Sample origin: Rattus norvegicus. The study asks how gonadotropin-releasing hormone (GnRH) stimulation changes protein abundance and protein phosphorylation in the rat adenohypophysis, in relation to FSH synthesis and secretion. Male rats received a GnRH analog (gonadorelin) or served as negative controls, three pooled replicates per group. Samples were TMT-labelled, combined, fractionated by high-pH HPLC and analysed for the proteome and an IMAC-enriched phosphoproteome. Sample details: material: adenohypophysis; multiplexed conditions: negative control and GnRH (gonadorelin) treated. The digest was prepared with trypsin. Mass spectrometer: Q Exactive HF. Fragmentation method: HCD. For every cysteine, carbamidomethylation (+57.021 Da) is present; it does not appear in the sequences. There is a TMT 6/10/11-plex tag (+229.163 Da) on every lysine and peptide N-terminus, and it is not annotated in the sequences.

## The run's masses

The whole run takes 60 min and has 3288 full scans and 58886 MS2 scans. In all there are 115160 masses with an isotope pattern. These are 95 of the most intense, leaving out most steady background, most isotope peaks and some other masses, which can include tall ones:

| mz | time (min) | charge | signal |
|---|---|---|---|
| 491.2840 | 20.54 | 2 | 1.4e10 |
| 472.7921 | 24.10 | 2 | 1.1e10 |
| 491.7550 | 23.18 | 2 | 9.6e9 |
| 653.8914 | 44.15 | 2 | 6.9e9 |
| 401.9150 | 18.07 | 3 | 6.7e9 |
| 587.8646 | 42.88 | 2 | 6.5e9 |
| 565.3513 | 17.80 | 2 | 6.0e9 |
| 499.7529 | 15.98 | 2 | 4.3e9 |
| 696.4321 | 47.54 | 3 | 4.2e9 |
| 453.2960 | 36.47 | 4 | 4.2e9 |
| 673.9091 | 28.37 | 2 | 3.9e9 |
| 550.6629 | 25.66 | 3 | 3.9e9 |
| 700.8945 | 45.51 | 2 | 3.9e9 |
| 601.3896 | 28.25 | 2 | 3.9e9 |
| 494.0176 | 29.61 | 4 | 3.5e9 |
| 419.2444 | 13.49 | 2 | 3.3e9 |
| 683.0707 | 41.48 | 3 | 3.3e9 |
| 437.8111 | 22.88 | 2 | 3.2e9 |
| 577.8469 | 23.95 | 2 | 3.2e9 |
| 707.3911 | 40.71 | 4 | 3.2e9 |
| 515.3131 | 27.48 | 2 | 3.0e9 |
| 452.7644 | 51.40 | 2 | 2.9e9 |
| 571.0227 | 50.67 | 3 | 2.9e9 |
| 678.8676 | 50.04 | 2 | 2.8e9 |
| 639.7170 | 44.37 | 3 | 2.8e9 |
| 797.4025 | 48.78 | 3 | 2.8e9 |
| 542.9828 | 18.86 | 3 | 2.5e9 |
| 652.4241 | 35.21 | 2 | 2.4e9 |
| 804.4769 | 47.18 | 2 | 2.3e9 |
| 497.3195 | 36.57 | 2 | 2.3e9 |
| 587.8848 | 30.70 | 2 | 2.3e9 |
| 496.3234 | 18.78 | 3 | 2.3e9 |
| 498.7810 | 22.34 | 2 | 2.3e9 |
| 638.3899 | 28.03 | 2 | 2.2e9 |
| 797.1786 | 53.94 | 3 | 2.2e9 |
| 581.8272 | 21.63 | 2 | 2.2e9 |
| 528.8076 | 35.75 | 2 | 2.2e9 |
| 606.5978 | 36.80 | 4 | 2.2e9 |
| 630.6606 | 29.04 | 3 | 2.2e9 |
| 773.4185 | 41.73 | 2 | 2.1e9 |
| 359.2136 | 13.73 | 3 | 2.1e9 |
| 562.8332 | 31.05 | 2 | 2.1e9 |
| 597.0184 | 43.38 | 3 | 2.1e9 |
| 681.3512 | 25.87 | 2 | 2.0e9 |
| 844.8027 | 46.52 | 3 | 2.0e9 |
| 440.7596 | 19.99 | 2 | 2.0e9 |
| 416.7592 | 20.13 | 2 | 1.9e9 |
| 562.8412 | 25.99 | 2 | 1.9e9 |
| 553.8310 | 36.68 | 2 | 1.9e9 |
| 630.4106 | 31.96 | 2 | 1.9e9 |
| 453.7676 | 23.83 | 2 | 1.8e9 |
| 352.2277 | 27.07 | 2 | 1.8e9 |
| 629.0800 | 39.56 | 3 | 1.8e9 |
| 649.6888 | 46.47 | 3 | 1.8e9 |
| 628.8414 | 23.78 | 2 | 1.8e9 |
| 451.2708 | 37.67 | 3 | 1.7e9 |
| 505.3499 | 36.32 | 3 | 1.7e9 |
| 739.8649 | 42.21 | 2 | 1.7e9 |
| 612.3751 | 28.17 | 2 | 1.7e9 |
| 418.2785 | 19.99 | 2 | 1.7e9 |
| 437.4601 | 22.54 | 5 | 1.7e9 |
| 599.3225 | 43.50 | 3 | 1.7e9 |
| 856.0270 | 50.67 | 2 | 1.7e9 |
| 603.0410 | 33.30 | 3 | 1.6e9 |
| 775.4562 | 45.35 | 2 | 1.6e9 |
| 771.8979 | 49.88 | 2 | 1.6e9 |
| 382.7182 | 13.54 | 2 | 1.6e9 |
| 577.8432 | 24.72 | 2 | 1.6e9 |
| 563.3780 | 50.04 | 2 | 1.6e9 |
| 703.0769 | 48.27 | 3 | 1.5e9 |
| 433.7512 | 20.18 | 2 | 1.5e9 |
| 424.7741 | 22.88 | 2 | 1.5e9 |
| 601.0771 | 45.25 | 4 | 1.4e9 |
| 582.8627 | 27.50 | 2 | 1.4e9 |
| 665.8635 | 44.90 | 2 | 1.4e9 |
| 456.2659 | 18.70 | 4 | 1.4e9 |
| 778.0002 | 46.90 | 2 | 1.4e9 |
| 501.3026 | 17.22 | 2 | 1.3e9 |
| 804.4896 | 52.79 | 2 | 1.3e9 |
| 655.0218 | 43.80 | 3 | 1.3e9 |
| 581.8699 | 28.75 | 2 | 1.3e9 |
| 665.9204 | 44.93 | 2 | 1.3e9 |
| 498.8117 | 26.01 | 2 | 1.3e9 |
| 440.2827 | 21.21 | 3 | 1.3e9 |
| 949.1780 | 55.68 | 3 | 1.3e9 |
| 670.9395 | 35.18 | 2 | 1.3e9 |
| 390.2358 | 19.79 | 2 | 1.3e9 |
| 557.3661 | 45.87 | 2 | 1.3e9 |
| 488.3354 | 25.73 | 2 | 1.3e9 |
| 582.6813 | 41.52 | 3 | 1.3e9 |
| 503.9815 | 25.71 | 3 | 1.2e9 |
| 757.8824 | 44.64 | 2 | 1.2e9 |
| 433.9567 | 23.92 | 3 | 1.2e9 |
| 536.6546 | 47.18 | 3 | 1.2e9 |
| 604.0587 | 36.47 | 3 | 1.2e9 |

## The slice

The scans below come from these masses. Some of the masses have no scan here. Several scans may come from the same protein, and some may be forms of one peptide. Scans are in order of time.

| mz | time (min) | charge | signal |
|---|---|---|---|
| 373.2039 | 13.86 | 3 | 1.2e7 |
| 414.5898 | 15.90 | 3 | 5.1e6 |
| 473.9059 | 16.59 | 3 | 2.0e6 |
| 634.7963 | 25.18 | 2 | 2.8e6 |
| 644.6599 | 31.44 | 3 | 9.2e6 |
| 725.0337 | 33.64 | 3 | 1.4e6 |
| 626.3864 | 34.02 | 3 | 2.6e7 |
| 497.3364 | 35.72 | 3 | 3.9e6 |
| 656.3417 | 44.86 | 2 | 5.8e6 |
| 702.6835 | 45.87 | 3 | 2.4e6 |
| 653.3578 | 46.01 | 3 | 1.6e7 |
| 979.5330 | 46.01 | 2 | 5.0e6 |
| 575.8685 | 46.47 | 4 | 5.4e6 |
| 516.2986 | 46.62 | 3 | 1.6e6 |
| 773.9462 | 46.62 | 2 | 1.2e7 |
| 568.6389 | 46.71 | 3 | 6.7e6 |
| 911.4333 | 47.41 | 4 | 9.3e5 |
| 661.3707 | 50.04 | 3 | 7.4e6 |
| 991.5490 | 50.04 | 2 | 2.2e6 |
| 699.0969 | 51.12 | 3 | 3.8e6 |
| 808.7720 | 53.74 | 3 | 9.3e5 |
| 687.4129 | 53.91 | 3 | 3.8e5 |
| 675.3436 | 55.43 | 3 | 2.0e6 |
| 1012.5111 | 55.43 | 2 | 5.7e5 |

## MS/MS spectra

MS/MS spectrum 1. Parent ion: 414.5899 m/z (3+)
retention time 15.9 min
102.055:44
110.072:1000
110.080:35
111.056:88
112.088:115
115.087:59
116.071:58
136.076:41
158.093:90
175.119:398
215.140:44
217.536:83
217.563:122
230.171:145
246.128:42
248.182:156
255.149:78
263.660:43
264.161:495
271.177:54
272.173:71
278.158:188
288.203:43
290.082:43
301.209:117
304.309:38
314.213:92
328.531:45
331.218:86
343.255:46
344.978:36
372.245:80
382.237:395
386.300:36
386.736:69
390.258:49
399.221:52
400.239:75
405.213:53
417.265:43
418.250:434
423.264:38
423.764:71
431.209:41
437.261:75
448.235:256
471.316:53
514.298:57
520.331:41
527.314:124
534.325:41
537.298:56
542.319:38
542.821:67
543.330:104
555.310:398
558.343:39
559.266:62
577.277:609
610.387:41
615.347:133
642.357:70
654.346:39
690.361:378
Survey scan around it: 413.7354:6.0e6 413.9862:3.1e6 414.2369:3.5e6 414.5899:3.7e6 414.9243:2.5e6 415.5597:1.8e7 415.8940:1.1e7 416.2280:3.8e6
Candidate peptides:
1. QIRTPLER (35%)
2. AAVRPITER (25%)
Fragment ions for the first candidate:
175.119 → y1
514.298 → y4
615.347 → y5
471.316 → b2
314.213 → b3^2
534.325 → b7^2
158.093 → y1-NH3
610.387 → b3-NH3
102.055 → E immonium
112.088 → R-NH3 immonium
230.171 → intact tag

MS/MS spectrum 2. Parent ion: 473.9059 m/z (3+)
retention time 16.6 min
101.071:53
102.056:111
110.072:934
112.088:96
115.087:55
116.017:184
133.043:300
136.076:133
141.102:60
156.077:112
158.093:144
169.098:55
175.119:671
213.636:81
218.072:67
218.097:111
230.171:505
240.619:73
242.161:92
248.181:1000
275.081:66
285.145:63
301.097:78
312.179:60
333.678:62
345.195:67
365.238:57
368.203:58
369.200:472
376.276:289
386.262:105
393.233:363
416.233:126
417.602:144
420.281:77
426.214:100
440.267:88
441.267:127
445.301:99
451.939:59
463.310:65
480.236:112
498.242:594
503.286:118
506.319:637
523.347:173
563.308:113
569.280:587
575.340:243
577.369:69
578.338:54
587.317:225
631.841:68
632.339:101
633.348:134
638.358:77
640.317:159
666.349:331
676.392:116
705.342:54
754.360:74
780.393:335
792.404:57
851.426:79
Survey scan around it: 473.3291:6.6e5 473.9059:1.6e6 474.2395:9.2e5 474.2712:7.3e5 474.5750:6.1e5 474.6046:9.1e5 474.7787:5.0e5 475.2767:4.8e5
Candidate peptides:
1. YLCNAAEGHR (99%)
Fragment ions:
175.119 → y1
312.179 → y2
369.200 → y3
498.242 → y4
569.280 → y5
285.145 → y5^2
640.317 → y6
754.360 → y7
393.233 → b1
506.319 → b2
666.349 → b3
780.393 → b4
851.426 → b5
158.093 → y1-NH3
480.236 → y4-H2O
240.619 → y4-H2O^2
365.238 → a1
638.358 → a3
275.081 → internal CN
102.056 → E immonium
110.072 → H immonium
112.088 → R-NH3 immonium
133.043 → C(cam) immonium
136.076 → Y immonium
230.171 → intact tag

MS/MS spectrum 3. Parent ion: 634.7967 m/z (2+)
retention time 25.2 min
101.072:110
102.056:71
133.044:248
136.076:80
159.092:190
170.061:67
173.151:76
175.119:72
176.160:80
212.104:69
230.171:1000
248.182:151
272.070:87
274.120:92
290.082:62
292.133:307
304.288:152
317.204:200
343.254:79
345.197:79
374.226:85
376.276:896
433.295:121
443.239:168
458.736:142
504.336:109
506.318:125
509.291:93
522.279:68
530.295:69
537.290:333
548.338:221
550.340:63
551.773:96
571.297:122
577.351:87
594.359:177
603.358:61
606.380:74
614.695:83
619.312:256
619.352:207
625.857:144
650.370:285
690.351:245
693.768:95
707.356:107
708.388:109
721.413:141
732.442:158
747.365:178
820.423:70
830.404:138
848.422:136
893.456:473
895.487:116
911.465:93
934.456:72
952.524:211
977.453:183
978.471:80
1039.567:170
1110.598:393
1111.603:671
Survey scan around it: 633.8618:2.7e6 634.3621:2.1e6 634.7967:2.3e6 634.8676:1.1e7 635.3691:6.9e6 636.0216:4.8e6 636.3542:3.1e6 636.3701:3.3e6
Candidate peptides:
1. SCAAAGTECL (80%)
Fragment ions:
292.133 → y2
317.204 → b1
619.312 → b4
690.351 → b5
747.365 → b6
848.422 → b7
977.453 → b8
830.404 → b7-H2O
820.423 → a7
102.056 → E immonium
133.044 → C(cam) immonium
230.171 → intact tag

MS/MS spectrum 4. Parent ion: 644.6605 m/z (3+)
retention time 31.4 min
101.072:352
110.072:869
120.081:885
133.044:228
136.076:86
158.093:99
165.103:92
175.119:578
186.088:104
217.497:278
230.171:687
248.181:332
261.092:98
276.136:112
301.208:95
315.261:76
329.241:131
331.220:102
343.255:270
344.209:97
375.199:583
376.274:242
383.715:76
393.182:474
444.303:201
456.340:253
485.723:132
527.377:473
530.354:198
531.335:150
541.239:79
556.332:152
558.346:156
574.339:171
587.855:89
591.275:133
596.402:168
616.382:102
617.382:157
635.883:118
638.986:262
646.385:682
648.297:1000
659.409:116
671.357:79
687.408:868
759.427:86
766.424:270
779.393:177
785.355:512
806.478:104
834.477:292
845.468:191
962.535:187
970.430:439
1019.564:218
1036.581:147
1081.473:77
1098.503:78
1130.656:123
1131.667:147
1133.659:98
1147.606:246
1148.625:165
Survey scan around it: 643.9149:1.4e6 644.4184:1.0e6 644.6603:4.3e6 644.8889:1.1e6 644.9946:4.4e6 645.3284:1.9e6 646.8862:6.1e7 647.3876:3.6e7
Candidate peptides:
1. LIACFQGQHGTDAER (99%)
Fragment ions:
175.119 → y1
375.199 → y3
591.275 → y5
648.297 → y6
785.355 → y7
393.182 → y7^2
970.430 → y9
485.723 → y9^2
1098.503 → y10
343.255 → b1
456.340 → b2
527.377 → b3
687.408 → b4
834.477 → b5
962.535 → b6
1019.564 → b7
1147.606 → b8
671.357 → b10^2
779.393 → b12^2
158.093 → y1-NH3
1081.473 → y10-NH3
541.239 → y10-NH3^2
315.261 → a1
659.409 → a4
806.478 → a5
638.986 → p-NH3^3
186.088 → internal QG
276.136 → internal FQ
101.072 → Q immonium
110.072 → H immonium
120.081 → F immonium
133.044 → C(cam) immonium
230.171 → intact tag

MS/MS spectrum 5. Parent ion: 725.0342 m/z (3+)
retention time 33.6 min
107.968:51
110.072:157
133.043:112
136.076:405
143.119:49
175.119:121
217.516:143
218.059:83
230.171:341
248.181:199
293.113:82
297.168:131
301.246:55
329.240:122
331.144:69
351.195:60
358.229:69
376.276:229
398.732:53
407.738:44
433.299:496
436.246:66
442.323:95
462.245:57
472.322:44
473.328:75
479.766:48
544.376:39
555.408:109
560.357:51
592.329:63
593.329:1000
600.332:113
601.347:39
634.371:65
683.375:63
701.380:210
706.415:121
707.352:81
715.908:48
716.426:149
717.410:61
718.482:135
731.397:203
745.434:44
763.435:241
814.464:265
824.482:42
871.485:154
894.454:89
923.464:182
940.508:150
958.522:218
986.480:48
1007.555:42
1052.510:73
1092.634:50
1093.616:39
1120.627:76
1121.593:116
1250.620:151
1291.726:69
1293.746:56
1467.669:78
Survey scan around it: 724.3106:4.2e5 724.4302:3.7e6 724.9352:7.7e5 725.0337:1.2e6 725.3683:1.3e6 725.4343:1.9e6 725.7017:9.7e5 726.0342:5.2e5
Candidate peptides:
1. NQQTLGSYECGICGK (99%)
Fragment ions:
376.276 → y1
433.299 → y2
593.329 → y3
297.168 → y3^2
706.415 → y4
763.435 → y5
923.464 → y6
1052.510 → y7
600.332 → b3
701.380 → b4
814.464 → b5
871.485 → b6
958.522 → b7
1250.620 → b9
1467.669 → b11
683.375 → b4-H2O
940.508 → b7-H2O
218.059 → internal CG
293.113 → internal YE
331.144 → internal CGI
133.043 → C(cam) immonium
136.076 → Y immonium
230.171 → intact tag

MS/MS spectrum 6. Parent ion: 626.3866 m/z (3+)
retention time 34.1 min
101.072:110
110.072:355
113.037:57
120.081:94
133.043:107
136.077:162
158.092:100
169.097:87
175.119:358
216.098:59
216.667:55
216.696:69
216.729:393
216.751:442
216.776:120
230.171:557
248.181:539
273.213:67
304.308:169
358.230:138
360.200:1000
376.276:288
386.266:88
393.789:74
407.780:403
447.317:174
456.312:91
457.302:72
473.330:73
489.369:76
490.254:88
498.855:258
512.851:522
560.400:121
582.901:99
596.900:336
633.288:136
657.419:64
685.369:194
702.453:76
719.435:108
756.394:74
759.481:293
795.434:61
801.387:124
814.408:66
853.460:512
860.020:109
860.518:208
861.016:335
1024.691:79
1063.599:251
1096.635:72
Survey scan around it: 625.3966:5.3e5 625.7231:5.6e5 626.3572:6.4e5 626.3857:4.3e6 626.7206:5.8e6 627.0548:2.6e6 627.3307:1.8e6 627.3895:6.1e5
Candidate peptides:
1. QVKPLPAPLDGQR (99%)
Fragment ions:
175.119 → y1
360.200 → y3
685.369 → y6
756.394 → y7
853.460 → y8
1063.599 → y10
358.230 → b1
457.302 → b2
407.780 → b3^2
456.312 → b4^2
1024.691 → b5
512.851 → b5^2
596.900 → b7^2
759.481 → b10^2
158.092 → y1-NH3
169.097 → internal PA
101.072 → Q immonium
230.171 → intact tag

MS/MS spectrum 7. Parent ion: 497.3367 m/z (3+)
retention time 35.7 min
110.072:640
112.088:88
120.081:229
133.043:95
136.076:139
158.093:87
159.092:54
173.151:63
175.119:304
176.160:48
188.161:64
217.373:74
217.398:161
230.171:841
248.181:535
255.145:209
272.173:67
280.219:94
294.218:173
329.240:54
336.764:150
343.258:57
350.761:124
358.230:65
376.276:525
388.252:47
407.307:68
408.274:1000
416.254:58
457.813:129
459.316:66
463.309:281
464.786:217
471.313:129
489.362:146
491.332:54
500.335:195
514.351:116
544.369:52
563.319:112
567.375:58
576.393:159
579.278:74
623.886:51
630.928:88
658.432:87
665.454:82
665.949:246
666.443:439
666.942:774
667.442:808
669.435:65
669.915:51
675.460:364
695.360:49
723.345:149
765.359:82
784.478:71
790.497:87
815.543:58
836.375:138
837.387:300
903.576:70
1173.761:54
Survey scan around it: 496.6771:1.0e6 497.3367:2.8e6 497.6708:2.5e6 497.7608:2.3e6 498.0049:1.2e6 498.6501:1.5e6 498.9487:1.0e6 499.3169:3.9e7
Candidate peptides:
1. KLDVLSK (99%)
Fragment ions:
376.276 → y1
463.309 → y2
576.393 → y3
675.460 → y4
790.497 → y5
903.576 → y6
294.218 → b1^2
350.761 → b2^2
815.543 → b3
408.274 → b3^2
457.813 → b4^2
514.351 → b5^2
658.432 → y4-NH3
491.332 → p-H2O^3
230.171 → intact tag

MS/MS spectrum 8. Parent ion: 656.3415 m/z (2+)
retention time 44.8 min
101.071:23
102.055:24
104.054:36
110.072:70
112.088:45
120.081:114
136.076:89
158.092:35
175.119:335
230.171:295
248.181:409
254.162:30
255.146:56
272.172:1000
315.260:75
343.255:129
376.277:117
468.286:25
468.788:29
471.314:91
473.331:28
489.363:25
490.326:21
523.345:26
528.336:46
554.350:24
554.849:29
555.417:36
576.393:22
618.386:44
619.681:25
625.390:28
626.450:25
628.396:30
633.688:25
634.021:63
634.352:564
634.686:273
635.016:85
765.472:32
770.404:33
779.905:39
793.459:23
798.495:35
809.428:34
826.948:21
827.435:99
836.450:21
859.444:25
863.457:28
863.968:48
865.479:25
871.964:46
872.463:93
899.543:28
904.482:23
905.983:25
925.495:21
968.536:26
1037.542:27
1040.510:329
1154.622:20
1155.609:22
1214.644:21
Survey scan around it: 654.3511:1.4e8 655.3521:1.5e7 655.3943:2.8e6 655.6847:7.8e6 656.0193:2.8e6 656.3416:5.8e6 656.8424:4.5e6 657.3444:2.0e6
Candidate peptides:
1. LQFFCDPR (98%)
Fragment ions:
175.119 → y1
272.172 → y2
343.255 → b1
471.314 → b2
618.386 → b3
1040.510 → b6
158.092 → y1-NH3
254.162 → y2-H2O
255.146 → y2-NH3
315.260 → a1
101.071 → Q immonium
112.088 → R-NH3 immonium
120.081 → F immonium
230.171 → intact tag

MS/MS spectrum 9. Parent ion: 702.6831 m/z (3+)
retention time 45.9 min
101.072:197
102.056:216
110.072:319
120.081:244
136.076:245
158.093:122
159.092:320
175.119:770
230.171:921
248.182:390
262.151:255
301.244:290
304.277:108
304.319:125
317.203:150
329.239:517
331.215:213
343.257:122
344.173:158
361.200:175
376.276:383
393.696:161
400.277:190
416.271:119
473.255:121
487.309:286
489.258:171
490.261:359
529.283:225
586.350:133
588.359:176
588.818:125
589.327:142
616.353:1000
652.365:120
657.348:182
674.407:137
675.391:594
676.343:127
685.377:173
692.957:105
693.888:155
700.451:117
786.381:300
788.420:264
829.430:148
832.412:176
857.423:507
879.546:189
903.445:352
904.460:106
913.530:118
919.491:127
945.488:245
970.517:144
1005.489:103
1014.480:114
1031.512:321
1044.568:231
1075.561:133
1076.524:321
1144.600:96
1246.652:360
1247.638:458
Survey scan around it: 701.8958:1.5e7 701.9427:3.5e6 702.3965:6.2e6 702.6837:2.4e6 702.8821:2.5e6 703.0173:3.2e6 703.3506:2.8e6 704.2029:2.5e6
Candidate peptides: not identified

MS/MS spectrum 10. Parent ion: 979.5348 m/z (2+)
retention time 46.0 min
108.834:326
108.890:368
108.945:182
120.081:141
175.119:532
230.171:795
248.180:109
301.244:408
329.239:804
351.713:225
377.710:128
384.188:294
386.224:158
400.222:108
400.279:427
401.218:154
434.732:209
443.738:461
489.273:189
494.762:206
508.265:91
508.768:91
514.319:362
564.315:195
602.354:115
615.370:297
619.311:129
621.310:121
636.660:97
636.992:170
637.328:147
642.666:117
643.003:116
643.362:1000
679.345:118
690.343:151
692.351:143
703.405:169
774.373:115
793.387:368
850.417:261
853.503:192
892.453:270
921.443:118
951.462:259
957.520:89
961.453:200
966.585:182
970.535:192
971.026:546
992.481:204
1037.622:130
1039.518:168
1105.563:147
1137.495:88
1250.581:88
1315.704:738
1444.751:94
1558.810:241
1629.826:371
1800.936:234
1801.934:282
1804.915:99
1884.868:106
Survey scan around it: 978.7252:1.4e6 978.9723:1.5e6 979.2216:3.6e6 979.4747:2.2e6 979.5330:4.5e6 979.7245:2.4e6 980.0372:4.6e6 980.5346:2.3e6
Candidate peptides:
1. VANEPILAFTQGSPER (99%)
Fragment ions:
175.119 → y1
401.218 → y3
774.373 → y7
921.443 → y8
992.481 → y9
1105.563 → y10
1315.704 → y12
1444.751 → y13
1629.826 → y15
329.239 → b1
400.279 → b2
514.319 → b3
643.362 → b4
853.503 → b6
966.585 → b7
1037.622 → b8
384.188 → y3-NH3
301.244 → a1
615.370 → a4
970.535 → p-H2O^2
971.026 → p-NH3^2
120.081 → F immonium
230.171 → intact tag

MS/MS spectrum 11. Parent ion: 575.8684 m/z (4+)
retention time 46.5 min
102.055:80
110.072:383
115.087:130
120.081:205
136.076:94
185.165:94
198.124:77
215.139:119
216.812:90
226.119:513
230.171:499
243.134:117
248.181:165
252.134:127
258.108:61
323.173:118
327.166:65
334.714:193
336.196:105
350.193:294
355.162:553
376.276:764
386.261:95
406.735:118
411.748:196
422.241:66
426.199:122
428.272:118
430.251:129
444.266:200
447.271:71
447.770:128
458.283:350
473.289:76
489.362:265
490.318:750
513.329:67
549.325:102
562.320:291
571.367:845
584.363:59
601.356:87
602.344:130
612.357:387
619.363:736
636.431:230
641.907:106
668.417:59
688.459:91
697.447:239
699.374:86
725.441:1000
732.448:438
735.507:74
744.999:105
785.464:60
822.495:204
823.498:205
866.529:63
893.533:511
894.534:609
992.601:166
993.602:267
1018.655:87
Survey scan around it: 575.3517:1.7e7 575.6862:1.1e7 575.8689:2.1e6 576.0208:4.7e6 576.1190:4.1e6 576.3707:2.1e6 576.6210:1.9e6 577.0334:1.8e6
Candidate peptides:
1. FGQHLIKPSVVFLK (99%)
Fragment ions:
376.276 → y1
489.362 → y2
636.431 → y3
735.507 → y4
1018.655 → y7
688.459 → y8^2
744.999 → y9^2
562.320 → b3
699.374 → b4
350.193 → b4^2
406.735 → b5^2
641.907 → b7^2
428.272 → b7^3
725.441 → b9-NH3^2
571.367 → p-H2O^4
110.072 → H immonium
120.081 → F immonium
230.171 → intact tag
Another precursor seems to contribute: IDIPPGAVLENK (3+, m/z 575.35): b2 458.283, y2 490.318, y3 619.363, b4 668.417, y4 732.448, b6 822.495, b7 893.533, b8 992.601

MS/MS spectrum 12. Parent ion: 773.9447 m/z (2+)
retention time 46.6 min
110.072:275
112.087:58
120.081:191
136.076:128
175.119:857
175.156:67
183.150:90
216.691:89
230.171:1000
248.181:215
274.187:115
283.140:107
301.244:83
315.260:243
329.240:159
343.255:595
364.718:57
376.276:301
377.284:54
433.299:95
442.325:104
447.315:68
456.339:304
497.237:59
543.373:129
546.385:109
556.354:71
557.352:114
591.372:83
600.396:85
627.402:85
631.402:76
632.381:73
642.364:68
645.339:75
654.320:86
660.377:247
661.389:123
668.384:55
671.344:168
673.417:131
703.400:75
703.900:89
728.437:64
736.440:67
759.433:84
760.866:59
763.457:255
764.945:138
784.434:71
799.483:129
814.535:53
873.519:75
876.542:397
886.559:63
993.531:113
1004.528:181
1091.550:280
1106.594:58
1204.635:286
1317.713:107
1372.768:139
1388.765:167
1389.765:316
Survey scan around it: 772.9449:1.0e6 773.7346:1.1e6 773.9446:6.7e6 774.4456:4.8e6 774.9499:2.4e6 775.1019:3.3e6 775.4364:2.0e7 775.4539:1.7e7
Candidate peptides:
1. LLSGYLPANVDR (99%)
Fragment ions:
175.119 → y1
671.344 → y6
784.434 → y7
1004.528 → y9
1091.550 → y10
1204.635 → y11
343.255 → b1
456.339 → b2
543.373 → b3
600.396 → b4
763.457 → b5
876.542 → b6
1372.768 → b11
654.320 → y6-NH3
315.260 → a1
764.945 → p-H2O^2
283.140 → internal PAN
497.237 → internal PANVD
112.087 → R-NH3 immonium
136.076 → Y immonium
230.171 → intact tag

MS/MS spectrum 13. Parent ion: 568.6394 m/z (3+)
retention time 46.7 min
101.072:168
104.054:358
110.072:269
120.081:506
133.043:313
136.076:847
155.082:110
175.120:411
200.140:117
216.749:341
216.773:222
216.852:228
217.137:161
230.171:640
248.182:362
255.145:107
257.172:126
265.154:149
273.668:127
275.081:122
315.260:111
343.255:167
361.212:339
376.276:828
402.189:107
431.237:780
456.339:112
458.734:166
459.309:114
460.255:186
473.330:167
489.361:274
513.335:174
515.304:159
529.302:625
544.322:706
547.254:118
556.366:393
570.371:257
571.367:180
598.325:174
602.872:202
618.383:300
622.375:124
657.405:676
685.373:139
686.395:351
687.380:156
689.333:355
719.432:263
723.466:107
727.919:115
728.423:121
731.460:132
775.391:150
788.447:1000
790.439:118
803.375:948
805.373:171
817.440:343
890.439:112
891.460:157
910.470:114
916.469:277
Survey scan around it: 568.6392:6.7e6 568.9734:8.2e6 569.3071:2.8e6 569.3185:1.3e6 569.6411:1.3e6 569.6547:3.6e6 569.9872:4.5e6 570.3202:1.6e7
Candidate peptides:
1. MPACNIMLLGAQR (99%)
Fragment ions:
175.120 → y1
431.237 → y4
544.322 → y5
657.405 → y6
788.447 → y7
361.212 → b1
529.302 → b3
689.333 → b4
803.375 → b5
101.072 → Q immonium
104.054 → M immonium
133.043 → C(cam) immonium
230.171 → intact tag

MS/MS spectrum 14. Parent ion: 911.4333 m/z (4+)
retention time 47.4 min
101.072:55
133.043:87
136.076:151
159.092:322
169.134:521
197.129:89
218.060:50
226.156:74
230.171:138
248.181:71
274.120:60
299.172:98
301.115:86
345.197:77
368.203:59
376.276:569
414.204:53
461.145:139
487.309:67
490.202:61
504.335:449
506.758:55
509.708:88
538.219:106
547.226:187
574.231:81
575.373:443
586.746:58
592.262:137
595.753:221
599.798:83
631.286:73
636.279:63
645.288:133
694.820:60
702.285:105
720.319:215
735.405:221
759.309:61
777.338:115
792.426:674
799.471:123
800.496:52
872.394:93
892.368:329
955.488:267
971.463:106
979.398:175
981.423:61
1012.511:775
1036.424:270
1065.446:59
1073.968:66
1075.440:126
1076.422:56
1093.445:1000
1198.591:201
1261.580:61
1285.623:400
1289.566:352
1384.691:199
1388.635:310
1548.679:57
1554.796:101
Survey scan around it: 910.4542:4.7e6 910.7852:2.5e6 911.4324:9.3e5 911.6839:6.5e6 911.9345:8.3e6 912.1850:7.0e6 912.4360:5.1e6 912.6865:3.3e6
Candidate peptides:
1. DSCQGDSGGPVVCNGQLQGIVSWGYGCAQK (99%)
Fragment ions:
376.276 → y1
504.335 → y2
575.373 → y3
735.405 → y4
368.203 → y4^2
792.426 → y5
955.488 → y6
1012.511 → y7
506.758 → y7^2
1198.591 → y8
599.798 → y8^2
1285.623 → y9
1384.691 → y10
1554.796 → y12
345.197 → b1
592.262 → b3
720.319 → b4
777.338 → b5
892.368 → b6
979.398 → b7
1036.424 → b8
1093.445 → b9
1289.566 → b11
1388.635 → b12
487.309 → y2-NH3
1075.440 → b9-H2O
1076.422 → b9-NH3
1065.446 → a9
169.134 → internal PV-CO
197.129 → internal PV
218.060 → internal GC
274.120 → internal SW
299.172 → internal GQL
301.115 → internal QGD
461.145 → internal CQGD
101.072 → Q immonium
133.043 → C(cam) immonium
136.076 → Y immonium
159.092 → W immonium
230.171 → intact tag

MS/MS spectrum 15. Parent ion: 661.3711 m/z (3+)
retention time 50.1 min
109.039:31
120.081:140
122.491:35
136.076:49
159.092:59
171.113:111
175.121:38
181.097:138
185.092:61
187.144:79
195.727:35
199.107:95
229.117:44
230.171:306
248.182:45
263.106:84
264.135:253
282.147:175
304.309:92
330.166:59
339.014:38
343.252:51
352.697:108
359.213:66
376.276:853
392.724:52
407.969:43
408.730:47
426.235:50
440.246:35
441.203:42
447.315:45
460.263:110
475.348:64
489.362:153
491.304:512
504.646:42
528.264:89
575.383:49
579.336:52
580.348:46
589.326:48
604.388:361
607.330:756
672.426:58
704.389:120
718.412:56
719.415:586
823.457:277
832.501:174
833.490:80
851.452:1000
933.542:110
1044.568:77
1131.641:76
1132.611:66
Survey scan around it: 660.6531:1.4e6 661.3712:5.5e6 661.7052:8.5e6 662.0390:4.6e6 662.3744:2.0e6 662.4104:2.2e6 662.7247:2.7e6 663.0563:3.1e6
Candidate peptides:
1. ETFPFPTTLDIDK (99%)
Fragment ions:
376.276 → y1
491.304 → y2
604.388 → y3
719.415 → y4
832.501 → y5
933.542 → y6
1131.641 → y8
359.213 → b1
460.263 → b2
607.330 → b3
704.389 → b4
851.452 → b5
589.326 → b3-H2O
579.336 → a3
823.457 → a5
171.113 → internal PT-CO
181.097 → internal PT-H2O
199.107 → internal PT
229.117 → internal LD
330.166 → internal TLD
528.264 → internal PTTLD
120.081 → F immonium
230.171 → intact tag

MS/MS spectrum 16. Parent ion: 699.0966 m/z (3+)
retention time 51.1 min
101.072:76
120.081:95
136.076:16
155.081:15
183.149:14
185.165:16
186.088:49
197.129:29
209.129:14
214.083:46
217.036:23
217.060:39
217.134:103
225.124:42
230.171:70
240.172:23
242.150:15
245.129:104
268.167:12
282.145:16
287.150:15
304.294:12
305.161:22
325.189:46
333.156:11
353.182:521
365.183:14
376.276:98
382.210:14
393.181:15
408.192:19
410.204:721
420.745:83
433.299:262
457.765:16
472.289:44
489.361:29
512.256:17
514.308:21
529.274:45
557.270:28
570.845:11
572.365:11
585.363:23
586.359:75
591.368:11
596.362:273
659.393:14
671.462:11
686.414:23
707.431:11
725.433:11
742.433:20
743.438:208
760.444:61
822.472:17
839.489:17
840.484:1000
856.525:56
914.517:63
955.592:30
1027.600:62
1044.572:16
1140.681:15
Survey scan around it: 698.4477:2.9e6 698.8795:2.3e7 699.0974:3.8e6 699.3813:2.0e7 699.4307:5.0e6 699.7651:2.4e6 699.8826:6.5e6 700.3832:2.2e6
Candidate peptides:
1. QTLSTPGIIVLGTIPISR (99%)
Fragment ions:
472.289 → y4
686.414 → y6
743.438 → y7
856.525 → y8
955.592 → y9
572.365 → b3
659.393 → b4
760.444 → b5
914.517 → b7
1027.600 → b8
1140.681 → b9
725.433 → y7-H2O
742.433 → b5-H2O
839.489 → b6-H2O
101.072 → Q immonium
230.171 → intact tag

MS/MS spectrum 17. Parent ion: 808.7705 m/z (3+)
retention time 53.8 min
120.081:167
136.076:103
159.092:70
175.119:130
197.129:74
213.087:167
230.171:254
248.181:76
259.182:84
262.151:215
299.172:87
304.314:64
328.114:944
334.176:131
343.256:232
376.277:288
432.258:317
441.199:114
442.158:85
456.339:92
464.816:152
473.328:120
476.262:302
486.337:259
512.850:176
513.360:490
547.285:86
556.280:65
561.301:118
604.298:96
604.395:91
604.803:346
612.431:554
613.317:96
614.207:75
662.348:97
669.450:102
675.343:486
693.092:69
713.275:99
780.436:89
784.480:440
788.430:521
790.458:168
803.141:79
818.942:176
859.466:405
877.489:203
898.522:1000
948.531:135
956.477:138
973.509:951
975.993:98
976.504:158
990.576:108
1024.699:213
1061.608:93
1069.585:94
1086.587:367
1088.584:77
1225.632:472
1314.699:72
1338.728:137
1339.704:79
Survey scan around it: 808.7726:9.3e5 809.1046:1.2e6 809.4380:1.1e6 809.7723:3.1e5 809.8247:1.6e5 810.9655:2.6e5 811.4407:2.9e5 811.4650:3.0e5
Candidate peptides:
1. LGIVGDNPDDLLNALNEGISR (99%)
Fragment ions:
175.119 → y1
262.151 → y2
432.258 → y4
561.301 → y5
675.343 → y6
788.430 → y7
859.466 → y8
973.509 → y9
1086.587 → y10
1314.699 → y12
956.477 → y18^2
343.256 → b1
513.360 → b3
612.431 → b4
669.450 → b5
784.480 → b6
898.522 → b7
1225.632 → b10
213.087 → internal PD
299.172 → internal LNA
328.114 → internal PDD
441.199 → internal PDDL
442.158 → internal DNPD
230.171 → intact tag

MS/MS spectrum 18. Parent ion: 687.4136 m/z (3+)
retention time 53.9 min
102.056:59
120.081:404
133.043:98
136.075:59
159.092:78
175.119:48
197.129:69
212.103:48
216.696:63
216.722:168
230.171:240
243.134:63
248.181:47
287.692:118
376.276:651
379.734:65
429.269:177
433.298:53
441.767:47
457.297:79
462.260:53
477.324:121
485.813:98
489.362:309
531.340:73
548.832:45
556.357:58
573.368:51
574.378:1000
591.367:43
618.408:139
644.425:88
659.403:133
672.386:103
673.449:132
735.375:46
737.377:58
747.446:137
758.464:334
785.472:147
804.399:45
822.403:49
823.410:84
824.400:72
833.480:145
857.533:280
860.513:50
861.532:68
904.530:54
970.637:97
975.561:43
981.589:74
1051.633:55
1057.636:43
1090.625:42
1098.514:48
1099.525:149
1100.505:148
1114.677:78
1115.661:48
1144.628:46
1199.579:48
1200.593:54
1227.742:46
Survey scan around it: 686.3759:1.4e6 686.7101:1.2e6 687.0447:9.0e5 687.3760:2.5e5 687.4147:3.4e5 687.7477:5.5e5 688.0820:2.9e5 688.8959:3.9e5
Candidate peptides:
1. STLLNVLSGLCVPTK (99%)
Fragment ions:
376.276 → y1
477.324 → y2
574.378 → y3
287.692 → y3^2
673.449 → y4
833.480 → y5
1090.625 → y8
531.340 → b3
644.425 → b4
758.464 → b5
857.533 → b6
1057.636 → b8
1114.677 → b9
1227.742 → b10
556.357 → y3-H2O
197.129 → internal VP
133.043 → C(cam) immonium
230.171 → intact tag
Another precursor seems to contribute: TMLCSFEVLEELK (3+, m/z 686.38): b2 462.260, y2 489.362, y3 618.408, b4 735.375, y4 747.446, b5 822.403, b7 1098.514

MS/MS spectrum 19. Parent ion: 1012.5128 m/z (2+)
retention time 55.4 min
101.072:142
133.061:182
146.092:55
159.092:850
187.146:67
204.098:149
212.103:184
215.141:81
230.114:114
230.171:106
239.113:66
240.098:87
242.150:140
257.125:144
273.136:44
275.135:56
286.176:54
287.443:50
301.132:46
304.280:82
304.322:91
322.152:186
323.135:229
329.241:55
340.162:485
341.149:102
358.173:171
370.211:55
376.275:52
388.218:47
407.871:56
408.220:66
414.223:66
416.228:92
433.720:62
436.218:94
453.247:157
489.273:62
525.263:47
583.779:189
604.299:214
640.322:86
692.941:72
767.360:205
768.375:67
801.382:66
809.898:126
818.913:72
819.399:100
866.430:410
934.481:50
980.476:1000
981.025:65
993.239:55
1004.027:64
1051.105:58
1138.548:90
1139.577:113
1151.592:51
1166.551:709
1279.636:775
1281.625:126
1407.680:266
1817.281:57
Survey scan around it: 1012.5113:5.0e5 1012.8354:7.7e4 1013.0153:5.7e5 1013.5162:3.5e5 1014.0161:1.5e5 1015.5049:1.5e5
Candidate peptides:
1. VCN(deam)YVNWIQQTIAAN (98%)
Fragment ions:
133.061 → y1
204.098 → y2
275.135 → y3
388.218 → y4
329.241 → b1
489.273 → b2
604.299 → b3
767.360 → b4
866.430 → b5
980.476 → b6
1166.551 → b7
1279.636 → b8
1407.680 → b9
257.125 → y3-H2O
370.211 → y4-H2O
187.146 → internal TI-CO
212.103 → internal QT-H2O
215.141 → internal TI
230.114 → internal QT
242.150 → internal IQ
273.136 → internal NW-CO
286.176 → internal TIA
301.132 → internal NW
340.162 → internal QQT-H2O
358.173 → internal QQT
101.072 → Q immonium
159.092 → W immonium
230.171 → intact tag

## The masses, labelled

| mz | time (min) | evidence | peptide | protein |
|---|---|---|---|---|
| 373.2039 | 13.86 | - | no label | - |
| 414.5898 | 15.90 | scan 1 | QIRTPLER (only a guess) | - |
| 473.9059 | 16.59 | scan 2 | YLCNAAEGHR | Ankrd50 |
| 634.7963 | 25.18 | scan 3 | SCAAAGTECL (uncertain) | Trypsin (P00761) of Sus scrofa, a contaminant, if the peptide is right |
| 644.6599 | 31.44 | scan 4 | LIACFQGQHGTDAER | Arhgap17 |
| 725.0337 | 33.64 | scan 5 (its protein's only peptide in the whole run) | NQQTLGSYECGICGK | Zfp618 (rests on one peptide) |
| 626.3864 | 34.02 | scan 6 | QVKPLPAPLDGQR | Prpf31 |
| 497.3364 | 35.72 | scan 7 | KLDVLSK | Ankrd50 |
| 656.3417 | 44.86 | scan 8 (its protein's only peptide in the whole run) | LQFFCDPR | Agk (rests on one peptide) |
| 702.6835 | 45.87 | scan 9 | no label | - |
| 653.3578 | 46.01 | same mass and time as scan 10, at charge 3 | VANEPILAFTQGSPER | Aldh4a1 |
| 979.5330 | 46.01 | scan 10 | VANEPILAFTQGSPER | Aldh4a1 |
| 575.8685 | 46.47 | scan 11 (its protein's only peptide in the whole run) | FGQHLIKPSVVFLK | Fhit (rests on one peptide) |
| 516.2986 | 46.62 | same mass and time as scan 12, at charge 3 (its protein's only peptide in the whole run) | LLSGYLPANVDR | Tbc1d22a (rests on one peptide) |
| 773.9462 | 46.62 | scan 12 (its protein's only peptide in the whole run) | LLSGYLPANVDR | Tbc1d22a (rests on one peptide) |
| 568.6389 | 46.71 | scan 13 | MPACNIMLLGAQR | Prpf31 |
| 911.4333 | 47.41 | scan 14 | DSCQGDSGGPVVCNGQLQGIVSWGYGCAQK | Trypsin (P00761) of Sus scrofa, a contaminant |
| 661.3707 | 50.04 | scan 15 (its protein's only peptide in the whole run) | ETFPFPTTLDIDK | C9h2orf88 (rests on one peptide) |
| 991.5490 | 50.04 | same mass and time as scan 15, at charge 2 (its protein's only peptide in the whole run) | ETFPFPTTLDIDK | C9h2orf88 (rests on one peptide) |
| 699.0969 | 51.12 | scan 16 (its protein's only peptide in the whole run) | QTLSTPGIIVLGTIPISR | Ntpcr (rests on one peptide) |
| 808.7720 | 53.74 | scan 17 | LGIVGDNPDDLLNALNEGISR | Gphn |
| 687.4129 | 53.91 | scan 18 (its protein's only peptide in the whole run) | STLLNVLSGLCVPTK | Abca8a (rests on one peptide) |
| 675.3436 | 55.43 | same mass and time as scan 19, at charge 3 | VCN(deam)YVNWIQQTIAAN | Trypsin (P00761) of Sus scrofa, a contaminant |
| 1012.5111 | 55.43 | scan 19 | VCN(deam)YVNWIQQTIAAN | Trypsin (P00761) of Sus scrofa, a contaminant |

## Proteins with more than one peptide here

- Scans 2 and 7: 2 peptides of Ankyrin repeat domain containing 50 (Ankrd50, F1LWB9). These scans cover residues 388-394 and 425-434 of its 1427 residues.
- Scans 6 and 13: 2 peptides of U4/U6 small nuclear ribonucleoprotein Prp31 (Prpf31, A6KS26). These scans cover residues 244-256 and 339-351 of its 499 residues.
- Scans 14 and 19: 2 peptides of Trypsin (P00761, Sus scrofa), a common contaminant. These scans cover residues 179-208 and 217-231 of its 231 residues. Scan 3 may belong here too.